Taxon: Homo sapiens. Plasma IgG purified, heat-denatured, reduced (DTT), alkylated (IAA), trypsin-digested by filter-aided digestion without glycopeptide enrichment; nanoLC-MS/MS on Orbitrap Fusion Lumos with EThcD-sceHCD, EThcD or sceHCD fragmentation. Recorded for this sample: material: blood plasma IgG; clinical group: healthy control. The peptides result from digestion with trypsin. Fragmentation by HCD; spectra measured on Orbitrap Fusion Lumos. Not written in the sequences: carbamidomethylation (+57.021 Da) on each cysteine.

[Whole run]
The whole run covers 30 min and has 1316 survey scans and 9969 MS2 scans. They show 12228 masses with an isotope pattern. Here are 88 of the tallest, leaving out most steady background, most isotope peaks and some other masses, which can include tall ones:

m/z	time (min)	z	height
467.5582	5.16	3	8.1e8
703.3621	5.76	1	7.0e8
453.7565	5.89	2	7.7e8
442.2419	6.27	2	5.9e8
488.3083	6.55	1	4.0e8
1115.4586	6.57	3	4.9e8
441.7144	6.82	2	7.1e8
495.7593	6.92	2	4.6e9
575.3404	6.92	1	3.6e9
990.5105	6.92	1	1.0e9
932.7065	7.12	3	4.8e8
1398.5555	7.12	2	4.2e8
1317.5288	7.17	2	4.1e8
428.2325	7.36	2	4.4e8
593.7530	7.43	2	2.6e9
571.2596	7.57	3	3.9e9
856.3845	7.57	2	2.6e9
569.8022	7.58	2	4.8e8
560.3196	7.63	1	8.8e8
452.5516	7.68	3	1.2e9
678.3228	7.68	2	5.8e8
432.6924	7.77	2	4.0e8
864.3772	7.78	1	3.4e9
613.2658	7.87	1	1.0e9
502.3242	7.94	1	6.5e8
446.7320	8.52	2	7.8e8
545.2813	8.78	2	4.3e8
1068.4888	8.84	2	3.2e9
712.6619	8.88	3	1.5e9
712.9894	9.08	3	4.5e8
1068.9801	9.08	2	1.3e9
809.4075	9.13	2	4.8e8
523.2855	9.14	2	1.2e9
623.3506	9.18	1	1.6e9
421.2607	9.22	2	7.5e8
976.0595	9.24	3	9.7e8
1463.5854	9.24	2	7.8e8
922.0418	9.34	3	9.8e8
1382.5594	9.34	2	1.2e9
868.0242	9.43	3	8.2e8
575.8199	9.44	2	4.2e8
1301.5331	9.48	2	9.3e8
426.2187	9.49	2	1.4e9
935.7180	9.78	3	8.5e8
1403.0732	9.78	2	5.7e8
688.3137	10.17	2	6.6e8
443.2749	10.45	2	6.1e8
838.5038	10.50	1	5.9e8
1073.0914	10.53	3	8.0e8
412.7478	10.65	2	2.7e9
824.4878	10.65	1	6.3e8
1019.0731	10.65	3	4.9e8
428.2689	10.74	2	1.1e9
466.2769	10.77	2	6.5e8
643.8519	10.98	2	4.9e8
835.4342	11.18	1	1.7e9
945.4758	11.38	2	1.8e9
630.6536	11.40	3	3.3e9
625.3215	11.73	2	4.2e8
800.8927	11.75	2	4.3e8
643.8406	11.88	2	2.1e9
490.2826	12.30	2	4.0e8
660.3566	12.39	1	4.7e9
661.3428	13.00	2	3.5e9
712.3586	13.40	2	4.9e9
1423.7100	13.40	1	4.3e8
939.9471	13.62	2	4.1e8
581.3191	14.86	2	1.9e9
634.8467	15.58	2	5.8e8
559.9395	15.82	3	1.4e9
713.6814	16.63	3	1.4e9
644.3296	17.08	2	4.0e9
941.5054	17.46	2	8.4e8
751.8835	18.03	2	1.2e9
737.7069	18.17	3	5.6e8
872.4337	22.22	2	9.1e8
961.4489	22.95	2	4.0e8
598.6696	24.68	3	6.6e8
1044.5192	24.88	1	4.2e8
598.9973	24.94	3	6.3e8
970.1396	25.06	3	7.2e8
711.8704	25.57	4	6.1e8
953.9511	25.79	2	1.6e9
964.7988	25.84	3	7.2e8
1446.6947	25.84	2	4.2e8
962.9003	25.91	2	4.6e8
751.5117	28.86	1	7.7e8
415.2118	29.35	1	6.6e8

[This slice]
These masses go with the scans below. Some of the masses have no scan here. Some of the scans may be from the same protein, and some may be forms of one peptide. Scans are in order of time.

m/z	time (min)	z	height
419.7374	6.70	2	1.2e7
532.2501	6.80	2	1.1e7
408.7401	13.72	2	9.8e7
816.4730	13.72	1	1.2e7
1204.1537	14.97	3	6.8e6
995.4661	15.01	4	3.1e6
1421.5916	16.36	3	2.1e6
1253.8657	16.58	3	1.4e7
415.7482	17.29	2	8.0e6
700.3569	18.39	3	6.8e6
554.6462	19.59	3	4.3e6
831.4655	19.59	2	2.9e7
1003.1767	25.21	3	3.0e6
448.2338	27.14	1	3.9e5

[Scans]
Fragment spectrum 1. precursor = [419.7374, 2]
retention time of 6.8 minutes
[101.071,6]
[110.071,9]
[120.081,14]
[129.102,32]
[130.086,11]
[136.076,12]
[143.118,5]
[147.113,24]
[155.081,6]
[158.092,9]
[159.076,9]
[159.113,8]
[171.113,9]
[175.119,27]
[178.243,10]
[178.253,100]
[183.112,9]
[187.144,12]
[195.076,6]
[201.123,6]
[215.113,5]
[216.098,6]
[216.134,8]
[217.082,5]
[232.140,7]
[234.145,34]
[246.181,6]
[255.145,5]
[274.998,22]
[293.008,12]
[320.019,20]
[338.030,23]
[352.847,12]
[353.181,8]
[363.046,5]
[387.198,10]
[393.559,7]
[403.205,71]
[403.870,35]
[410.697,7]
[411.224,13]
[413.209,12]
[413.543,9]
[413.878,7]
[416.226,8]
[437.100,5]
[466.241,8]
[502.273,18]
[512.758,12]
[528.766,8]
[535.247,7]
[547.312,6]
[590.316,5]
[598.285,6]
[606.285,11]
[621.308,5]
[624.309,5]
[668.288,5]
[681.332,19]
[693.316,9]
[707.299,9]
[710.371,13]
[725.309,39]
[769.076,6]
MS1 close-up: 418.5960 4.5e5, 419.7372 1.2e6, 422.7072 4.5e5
Possible peptides:
#1 KYAETVK (0.60)
Peak assignments:
- y1 +K, 147.113
- y2 +V, 246.181
- y5 +AET, 547.312
- y6 +Y, 710.371
- y1-H2O, 129.102
- y1-NH3, 130.086
- prec-NH3++, 411.224
- immonium Y, 136.076

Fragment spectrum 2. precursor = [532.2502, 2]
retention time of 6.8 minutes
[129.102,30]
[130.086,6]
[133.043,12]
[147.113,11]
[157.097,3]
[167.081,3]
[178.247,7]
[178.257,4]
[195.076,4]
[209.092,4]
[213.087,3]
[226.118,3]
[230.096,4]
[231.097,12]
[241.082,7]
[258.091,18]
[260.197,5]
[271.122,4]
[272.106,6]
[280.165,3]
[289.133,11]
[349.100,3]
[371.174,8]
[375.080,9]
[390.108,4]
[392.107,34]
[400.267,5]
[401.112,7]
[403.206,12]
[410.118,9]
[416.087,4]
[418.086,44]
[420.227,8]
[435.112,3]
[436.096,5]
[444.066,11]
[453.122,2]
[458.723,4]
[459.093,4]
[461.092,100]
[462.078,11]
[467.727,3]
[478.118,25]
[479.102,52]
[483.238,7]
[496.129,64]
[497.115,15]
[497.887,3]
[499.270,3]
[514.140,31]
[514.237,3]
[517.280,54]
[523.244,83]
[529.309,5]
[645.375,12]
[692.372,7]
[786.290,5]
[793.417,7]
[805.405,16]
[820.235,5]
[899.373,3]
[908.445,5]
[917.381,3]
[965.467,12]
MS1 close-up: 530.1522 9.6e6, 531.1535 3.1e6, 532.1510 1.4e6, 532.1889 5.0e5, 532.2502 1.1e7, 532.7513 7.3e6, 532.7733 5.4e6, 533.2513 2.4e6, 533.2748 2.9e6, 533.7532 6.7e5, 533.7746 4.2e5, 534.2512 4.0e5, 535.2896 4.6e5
Possible peptides:
#1 EECKPCLK (0.99)
Peak assignments:
- y1 +K, 147.113
- y2 +L, 260.197
- y3 +C, 420.227
- y4 +P, 517.280
- y5 +K, 645.375
- y6 +C, 805.405
- y6++, 403.206
- y7++ +E, 467.727
- b7, 917.381
- y1-H2O, 129.102
- y1-NH3, 130.086
- y4-H2O, 499.270
- y7-H2O++, 458.723
- b2-H2O, 241.082
- b3-H2O, 401.112
- b6-H2O, 786.290
- b7-H2O, 899.373
- a2, 231.097
- prec-H2O++, 523.244
- int. PCL, 371.174
- immonium C(cam), 133.043

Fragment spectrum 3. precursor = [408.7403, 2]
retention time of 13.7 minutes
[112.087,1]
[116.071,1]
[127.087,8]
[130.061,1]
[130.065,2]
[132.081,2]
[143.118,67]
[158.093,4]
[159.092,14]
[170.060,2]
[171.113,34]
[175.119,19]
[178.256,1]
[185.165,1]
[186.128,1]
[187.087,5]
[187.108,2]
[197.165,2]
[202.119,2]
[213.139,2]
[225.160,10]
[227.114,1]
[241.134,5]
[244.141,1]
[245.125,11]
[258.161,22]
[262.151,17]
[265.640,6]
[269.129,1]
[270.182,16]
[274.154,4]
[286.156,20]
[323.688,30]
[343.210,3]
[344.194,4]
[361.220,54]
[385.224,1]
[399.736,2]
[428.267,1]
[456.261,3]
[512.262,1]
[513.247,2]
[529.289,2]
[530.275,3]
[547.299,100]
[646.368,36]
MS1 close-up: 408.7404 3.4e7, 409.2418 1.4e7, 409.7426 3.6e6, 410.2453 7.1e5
Possible peptides:
#1 GLVWVSR (0.98)
Peak assignments:
- y1 +R, 175.119
- y2 +S, 262.151
- y3 +V, 361.220
- y4 +W, 547.299
- y4++, 274.154
- y5 +V, 646.368
- y5++, 323.688
- b2 +GL, 171.113
- b3 +V, 270.182
- b4 +W, 456.261
- y1-NH3, 158.093
- y2-H2O, 244.141
- y2-NH3, 245.125
- y3-H2O, 343.210
- y3-NH3, 344.194
- y4-H2O, 529.289
- y4-NH3, 530.275
- y4-NH3++, 265.640
- a2, 143.118
- a4, 428.267
- prec-H2O++, 399.736
- int. VS, 187.108
- int. VW-CO, 258.161
- int. VW, 286.156
- int. VWV, 385.224
- immonium R-NH3, 112.087
- immonium W, 159.092

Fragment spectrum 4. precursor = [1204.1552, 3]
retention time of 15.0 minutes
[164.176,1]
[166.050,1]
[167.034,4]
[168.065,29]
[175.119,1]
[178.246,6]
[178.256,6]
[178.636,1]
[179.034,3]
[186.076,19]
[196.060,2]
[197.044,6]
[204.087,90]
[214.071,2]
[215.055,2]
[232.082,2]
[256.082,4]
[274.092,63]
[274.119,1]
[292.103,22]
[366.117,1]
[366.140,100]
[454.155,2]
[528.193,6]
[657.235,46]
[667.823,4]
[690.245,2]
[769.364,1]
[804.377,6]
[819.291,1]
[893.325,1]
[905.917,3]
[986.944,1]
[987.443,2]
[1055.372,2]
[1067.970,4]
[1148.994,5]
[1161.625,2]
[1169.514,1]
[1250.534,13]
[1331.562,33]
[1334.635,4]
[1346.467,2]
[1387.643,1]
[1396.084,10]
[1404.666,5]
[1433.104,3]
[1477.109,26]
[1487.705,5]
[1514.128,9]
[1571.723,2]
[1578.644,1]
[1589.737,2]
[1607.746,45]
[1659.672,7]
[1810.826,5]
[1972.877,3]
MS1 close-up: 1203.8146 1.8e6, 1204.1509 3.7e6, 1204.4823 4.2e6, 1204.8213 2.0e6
Possible peptides: none found

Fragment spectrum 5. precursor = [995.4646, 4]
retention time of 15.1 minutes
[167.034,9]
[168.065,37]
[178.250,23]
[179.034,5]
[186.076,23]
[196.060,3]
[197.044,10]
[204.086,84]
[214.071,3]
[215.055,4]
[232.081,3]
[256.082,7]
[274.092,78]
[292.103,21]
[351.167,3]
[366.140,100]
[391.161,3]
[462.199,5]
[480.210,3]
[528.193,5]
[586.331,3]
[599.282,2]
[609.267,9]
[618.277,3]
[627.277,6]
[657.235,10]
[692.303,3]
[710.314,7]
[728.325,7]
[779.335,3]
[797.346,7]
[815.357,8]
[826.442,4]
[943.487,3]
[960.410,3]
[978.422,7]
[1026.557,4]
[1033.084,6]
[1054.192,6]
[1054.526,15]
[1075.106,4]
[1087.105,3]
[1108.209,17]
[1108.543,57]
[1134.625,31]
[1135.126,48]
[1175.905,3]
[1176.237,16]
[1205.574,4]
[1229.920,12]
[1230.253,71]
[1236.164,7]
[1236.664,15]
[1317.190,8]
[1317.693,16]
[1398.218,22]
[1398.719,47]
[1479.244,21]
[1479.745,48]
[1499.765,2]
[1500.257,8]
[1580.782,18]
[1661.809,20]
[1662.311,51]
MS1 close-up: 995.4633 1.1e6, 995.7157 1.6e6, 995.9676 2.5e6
Possible peptides: no reliable match

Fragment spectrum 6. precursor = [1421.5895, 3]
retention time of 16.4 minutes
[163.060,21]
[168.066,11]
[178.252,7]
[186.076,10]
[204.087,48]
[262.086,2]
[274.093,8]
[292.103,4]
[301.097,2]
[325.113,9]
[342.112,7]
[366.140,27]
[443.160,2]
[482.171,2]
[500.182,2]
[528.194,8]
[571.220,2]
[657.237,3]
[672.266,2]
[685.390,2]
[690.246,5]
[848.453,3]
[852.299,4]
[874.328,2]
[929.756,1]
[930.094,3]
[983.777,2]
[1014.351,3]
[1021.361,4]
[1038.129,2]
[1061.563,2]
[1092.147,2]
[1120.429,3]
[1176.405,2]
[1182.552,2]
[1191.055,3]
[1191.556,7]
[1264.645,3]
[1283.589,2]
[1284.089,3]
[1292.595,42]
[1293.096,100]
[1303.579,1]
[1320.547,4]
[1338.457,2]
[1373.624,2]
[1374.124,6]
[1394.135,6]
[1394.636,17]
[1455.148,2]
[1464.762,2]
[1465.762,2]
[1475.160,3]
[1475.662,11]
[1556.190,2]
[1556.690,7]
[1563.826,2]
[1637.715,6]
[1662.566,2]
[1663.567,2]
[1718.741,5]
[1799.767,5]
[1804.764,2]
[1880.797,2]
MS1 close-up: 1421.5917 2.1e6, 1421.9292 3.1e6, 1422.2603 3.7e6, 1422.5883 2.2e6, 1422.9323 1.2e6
Possible peptides:
#1 STGKPTLYNVSLVM[Oxidation]SDTAGTCY, glycosylated (about 1882 Da of glycan, composition uncertain) (0.90)
Peak assignments:
- y2 +CY, 342.112
- y3 +T, 443.160
- y4 +G, 500.182
- y5 +A, 571.220
- y6 +T, 672.266
- y8 +SD, 874.328
- y9 +M[Oxidation], 1021.361
- y10 +V, 1120.429
- y12 +SL, 1320.547
- b7, 685.390
- b8 +Y, 848.453
- b10 +NV, 1061.563
- y4-H2O, 482.171
- HexNAc-2H2O oxonium, 168.066
- HexNAc-H2O oxonium, 186.076
- HexNAc oxonium, 204.087
- NeuAc-H2O oxonium, 274.093
- NeuAc oxonium, 292.103
- HexHexNAc oxonium, 366.140
- Hex2HexNAc oxonium, 528.194
- HexHexNAcNeuAc oxonium, 657.237
- Y2+++, 929.756
- Y3+++, 983.777
- Y0++, 1191.055
- Y1++, 1292.595
- Y2++, 1394.135
- Y3++, 1475.160
- Y4++, 1556.190
- int. TC, 262.086
- Y2+++ M+1, 930.094
- Y0++ M+1, 1191.556
- Y1++ M+1, 1293.096
- Y2++ M+1, 1394.636
- Y4++ M+1, 1556.690

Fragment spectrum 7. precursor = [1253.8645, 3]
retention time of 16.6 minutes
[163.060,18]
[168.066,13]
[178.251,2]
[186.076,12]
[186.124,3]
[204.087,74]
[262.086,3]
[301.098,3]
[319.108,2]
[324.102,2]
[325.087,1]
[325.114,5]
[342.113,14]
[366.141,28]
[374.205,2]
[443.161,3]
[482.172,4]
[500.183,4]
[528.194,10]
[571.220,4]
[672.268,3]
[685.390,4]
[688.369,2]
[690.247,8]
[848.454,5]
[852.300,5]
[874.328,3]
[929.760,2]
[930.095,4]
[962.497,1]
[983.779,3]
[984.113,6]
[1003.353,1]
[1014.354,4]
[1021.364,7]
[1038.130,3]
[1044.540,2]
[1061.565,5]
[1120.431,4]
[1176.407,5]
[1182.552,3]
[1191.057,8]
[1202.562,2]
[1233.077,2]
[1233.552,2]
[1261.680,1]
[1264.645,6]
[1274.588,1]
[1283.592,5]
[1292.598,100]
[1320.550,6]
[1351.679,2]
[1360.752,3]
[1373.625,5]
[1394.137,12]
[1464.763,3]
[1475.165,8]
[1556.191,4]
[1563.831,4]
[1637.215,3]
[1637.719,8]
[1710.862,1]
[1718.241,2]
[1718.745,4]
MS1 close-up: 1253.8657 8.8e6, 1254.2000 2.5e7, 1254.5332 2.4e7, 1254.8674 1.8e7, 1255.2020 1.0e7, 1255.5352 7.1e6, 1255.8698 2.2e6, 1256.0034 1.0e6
Possible peptides:
#1 STGKPTLYN[Glycan:HexNAc2Hex6]VSLVM[Oxidation]SDTAGTCY (0.90)
Peak assignments:
- y2 +CY, 342.113
- y3 +T, 443.161
- y4 +G, 500.183
- y5 +A, 571.220
- y6 +T, 672.268
- y8 +SD, 874.328
- y9 +M[Oxidation], 1021.364
- y10 +V, 1120.431
- y12 +SL, 1320.550
- b4, 374.205
- b7 +PTL, 685.390
- b8 +Y, 848.454
- b9 +N, 962.497
- b10 +V, 1061.565
- b12 +SL, 1261.680
- b13 +V, 1360.752
- y2-H2O, 324.102
- y4-H2O, 482.172
- y9-H2O, 1003.353
- b10-NH3, 1044.540
- HexNAc-2H2O oxonium, 168.066
- HexNAc-H2O oxonium, 186.076
- HexNAc oxonium, 204.087
- HexHexNAc oxonium, 366.141
- Hex2HexNAc oxonium, 528.194
- Y2+++, 929.760
- Y3+++, 983.779
- Y0++, 1191.057
- Y1++, 1292.598
- Y2++, 1394.137
- Y3++, 1475.165
- Y4++, 1556.191
- Y5++, 1637.215
- int. GK, 186.124
- int. TC, 262.086
- int. GTC-H2O, 301.098
- int. GTC, 319.108
- int. PTLYNV, 688.369
- Y2+++ M+1, 930.095
- Y3+++ M+1, 984.113
- Y5++ M+1, 1637.719

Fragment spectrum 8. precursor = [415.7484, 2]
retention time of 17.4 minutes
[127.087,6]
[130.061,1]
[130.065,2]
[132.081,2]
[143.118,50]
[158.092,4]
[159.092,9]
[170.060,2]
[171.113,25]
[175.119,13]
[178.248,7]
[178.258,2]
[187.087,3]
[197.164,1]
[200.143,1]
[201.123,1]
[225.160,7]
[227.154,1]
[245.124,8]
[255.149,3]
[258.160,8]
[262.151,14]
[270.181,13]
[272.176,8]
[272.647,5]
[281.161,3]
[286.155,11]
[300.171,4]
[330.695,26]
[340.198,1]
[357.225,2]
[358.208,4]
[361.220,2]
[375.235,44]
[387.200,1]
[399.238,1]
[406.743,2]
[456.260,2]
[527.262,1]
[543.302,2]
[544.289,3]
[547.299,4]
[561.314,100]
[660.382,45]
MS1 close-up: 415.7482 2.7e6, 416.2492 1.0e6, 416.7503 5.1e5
Possible peptides: no peptide assigned

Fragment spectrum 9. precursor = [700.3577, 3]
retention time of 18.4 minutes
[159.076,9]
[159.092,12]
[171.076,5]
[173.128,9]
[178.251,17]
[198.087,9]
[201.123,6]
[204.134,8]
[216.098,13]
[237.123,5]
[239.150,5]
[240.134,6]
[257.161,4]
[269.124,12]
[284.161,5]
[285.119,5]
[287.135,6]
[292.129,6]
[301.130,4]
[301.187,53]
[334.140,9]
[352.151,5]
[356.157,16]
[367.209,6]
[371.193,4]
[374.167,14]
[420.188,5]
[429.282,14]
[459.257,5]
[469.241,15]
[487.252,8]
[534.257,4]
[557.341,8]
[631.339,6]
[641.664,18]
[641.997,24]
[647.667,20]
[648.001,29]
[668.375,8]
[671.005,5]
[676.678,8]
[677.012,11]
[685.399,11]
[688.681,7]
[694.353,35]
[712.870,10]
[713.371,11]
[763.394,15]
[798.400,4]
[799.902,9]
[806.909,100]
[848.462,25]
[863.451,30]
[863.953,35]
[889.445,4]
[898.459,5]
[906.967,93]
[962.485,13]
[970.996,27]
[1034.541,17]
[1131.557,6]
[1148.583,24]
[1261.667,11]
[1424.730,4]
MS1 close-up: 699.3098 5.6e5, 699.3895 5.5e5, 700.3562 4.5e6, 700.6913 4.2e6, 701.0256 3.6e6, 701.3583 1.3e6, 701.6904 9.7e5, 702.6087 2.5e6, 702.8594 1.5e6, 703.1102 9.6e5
Possible peptides: no reliable match

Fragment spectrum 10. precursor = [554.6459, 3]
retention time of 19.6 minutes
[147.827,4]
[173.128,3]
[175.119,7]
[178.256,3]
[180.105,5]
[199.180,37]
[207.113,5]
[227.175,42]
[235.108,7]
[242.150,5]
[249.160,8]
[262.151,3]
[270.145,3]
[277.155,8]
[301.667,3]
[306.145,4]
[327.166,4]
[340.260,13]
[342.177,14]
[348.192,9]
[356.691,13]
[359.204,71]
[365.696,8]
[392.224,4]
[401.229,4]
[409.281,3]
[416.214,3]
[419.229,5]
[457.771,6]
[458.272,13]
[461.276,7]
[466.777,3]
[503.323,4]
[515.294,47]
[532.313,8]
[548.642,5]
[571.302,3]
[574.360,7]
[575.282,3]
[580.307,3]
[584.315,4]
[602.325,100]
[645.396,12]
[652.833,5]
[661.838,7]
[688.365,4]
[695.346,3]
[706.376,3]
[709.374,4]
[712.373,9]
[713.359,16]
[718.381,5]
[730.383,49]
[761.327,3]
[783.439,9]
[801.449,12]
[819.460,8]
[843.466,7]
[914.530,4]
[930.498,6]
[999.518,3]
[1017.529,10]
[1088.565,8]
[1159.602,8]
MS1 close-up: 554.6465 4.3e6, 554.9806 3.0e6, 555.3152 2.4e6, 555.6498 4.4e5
Possible peptides:
#1 LLIYAASSLQSGVPSR (0.99)
Peak assignments:
- y1 +R, 175.119
- y2 +S, 262.151
- y3 +P, 359.204
- y3++, 180.105
- y4 +V, 458.272
- y5 +G, 515.294
- y6 +S, 602.325
- y6++, 301.667
- y7 +Q, 730.383
- y7++, 365.696
- y8 +L, 843.466
- y9 +S, 930.498
- y10 +S, 1017.529
- y11 +A, 1088.565
- y12 +A, 1159.602
- y12++, 580.307
- y13++ +Y, 661.838
- y14++ +I, 718.381
- b2 +LL, 227.175
- b3 +I, 340.260
- b4 +Y, 503.323
- b5 +A, 574.360
- b6 +A, 645.396
- b8 +SS, 819.460
- y3-NH3, 342.177
- y6-H2O, 584.315
- y7-H2O, 712.373
- y7-NH3, 713.359
- y7-H2O++, 356.691
- y10-H2O, 999.518
- y12-H2O++, 571.302
- y13-H2O++, 652.833
- y14-H2O++, 709.374
- b8-H2O, 801.449
- b9-H2O, 914.530
- a2, 199.180
- prec-H2O+++, 548.642
- int. YA-CO, 207.113
- int. YA, 235.108
- int. LQ, 242.150
- int. IY-CO, 249.160
- int. IY, 277.155
- int. YAA, 306.145
- int. IYA, 348.192
- int. SSLQ, 416.214
- int. IYAA, 419.229
- int. LIYA, 461.276

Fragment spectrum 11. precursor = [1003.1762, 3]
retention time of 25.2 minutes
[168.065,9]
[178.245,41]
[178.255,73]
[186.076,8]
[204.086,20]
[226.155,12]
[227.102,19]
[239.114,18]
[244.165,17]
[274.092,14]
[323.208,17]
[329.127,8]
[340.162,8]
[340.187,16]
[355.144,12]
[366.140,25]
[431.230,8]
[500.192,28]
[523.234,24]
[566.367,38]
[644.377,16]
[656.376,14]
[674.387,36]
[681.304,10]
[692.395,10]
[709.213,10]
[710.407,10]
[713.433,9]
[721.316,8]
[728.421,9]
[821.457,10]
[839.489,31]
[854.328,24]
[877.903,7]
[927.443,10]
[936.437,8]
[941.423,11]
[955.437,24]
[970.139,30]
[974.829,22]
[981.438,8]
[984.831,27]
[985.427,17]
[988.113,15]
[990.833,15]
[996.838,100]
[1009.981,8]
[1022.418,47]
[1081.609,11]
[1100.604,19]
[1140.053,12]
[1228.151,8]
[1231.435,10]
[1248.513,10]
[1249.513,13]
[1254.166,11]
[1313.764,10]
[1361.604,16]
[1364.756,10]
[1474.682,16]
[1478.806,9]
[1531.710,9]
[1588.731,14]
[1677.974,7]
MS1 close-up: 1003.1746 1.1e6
Possible peptides:
#1 AEDLVGKSLYVSATVILHSGSDM[Dioxidation]VQAER (0.35)
Peak assignments:
- y11, 1248.513
- y12 +L, 1361.604
- y12++, 681.304
- y13 +I, 1474.682
- y11 M+1, 1249.513

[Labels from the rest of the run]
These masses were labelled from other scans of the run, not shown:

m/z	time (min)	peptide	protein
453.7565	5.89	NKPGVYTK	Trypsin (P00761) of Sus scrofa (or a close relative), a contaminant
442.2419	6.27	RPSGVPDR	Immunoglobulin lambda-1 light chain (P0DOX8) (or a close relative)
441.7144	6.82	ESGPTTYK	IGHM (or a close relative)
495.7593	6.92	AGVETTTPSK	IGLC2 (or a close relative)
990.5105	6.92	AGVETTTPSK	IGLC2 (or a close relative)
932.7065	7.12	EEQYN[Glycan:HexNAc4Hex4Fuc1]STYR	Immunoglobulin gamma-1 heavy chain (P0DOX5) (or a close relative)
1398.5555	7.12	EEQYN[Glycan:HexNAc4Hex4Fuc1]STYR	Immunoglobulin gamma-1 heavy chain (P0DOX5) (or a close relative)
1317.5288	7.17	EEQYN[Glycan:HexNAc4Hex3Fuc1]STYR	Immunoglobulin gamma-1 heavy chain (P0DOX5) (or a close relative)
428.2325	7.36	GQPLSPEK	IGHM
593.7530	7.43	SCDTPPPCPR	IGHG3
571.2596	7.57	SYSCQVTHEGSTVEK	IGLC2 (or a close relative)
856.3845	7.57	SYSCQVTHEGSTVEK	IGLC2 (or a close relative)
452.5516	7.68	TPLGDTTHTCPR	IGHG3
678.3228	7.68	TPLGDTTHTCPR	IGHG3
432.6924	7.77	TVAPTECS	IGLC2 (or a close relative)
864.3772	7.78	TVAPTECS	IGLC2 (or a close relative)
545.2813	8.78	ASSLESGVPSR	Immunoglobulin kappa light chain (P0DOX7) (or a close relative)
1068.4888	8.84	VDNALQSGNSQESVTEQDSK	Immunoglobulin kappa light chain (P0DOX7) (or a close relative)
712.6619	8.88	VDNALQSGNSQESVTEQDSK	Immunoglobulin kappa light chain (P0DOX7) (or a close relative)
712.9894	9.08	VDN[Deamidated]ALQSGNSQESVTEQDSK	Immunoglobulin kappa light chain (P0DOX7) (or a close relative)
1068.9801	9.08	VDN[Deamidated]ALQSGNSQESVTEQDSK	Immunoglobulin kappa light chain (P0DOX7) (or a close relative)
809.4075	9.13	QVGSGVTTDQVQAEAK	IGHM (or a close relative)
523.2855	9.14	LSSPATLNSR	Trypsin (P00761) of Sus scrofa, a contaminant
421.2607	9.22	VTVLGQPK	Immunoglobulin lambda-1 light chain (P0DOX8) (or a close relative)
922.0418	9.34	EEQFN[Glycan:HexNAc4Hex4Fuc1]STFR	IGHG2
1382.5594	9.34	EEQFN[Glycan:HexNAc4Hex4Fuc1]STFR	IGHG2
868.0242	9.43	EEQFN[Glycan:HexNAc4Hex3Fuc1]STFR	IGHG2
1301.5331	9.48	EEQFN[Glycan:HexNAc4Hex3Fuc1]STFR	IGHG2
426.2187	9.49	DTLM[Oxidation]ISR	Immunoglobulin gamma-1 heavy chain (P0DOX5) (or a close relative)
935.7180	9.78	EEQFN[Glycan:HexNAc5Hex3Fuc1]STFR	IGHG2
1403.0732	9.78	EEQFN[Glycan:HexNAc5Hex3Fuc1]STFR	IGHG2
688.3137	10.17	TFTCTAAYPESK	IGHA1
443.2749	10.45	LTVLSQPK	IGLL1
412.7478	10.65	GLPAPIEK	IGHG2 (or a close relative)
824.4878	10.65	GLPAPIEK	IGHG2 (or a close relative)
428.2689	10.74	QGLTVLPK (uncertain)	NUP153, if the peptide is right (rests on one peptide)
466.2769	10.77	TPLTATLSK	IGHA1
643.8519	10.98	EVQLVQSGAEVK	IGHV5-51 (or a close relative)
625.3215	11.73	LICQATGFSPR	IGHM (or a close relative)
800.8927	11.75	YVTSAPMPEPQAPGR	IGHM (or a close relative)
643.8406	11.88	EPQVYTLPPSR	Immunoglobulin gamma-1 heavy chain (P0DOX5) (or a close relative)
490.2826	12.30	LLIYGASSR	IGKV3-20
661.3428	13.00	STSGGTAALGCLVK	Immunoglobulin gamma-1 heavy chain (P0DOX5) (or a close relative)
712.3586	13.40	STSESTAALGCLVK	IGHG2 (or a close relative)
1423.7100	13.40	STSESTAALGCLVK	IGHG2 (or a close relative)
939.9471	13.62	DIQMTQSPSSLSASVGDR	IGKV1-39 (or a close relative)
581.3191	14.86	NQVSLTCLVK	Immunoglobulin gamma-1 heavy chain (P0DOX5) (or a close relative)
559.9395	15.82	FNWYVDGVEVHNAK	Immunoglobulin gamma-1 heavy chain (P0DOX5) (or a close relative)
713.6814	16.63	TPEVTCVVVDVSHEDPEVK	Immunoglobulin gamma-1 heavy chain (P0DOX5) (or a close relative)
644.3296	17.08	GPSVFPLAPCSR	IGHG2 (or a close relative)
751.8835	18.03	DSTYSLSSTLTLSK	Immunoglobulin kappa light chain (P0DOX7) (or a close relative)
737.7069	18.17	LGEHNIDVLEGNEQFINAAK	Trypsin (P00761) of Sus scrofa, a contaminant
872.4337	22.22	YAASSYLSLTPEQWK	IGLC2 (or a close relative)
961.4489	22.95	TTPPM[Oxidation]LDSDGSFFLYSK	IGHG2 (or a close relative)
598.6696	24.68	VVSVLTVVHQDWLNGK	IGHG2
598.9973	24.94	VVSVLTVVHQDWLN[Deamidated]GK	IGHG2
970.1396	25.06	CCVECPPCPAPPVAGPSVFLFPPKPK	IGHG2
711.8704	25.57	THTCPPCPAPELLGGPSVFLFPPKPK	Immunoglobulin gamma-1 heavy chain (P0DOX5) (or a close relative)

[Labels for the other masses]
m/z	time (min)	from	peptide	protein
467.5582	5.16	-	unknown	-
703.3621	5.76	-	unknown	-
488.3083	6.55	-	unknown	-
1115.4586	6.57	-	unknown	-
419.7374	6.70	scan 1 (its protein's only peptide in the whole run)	KYAETVK (uncertain)	BOD1L1, if the peptide is right (rests on one peptide)
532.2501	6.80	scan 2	EECKPCLK	CLU
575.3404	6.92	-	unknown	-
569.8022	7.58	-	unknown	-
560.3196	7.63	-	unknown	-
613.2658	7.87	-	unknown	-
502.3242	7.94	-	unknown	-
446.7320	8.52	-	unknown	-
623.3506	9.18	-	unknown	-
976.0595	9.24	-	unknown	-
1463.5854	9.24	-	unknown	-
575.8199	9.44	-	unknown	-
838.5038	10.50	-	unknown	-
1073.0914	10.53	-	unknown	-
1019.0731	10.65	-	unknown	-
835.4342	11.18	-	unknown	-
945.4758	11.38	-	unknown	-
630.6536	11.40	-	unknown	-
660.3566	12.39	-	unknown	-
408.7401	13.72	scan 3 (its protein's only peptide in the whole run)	GLVWVSR	IGHV3-74 (rests on one peptide)
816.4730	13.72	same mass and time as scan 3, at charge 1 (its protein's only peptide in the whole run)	GLVWVSR	IGHV3-74 (rests on one peptide)
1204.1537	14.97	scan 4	unknown	-
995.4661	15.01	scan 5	unknown	-
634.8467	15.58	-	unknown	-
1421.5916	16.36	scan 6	STGKPTLYNVSLVM[Oxidation]SDTAGTCY carrying about 1882 Da of N-glycan of unsettled composition	Immunoglobulin mu heavy chain (P0DOX6)
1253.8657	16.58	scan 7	STGKPTLYN[Glycan:HexNAc2Hex6]VSLVM[Oxidation]SDTAGTCY	Immunoglobulin mu heavy chain (P0DOX6)
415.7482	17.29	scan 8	unknown	-
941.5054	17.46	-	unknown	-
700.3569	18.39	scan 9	unknown	-
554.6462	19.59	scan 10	LLIYAASSLQSGVPSR	IGKV1-39 (or a close relative)
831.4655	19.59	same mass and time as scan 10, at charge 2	LLIYAASSLQSGVPSR	IGKV1-39 (or a close relative)
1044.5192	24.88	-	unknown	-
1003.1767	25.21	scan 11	AEDLVGKSLYVSATVILHSGSDM[Dioxidation]VQAER (only a guess)	C3, if the peptide is right
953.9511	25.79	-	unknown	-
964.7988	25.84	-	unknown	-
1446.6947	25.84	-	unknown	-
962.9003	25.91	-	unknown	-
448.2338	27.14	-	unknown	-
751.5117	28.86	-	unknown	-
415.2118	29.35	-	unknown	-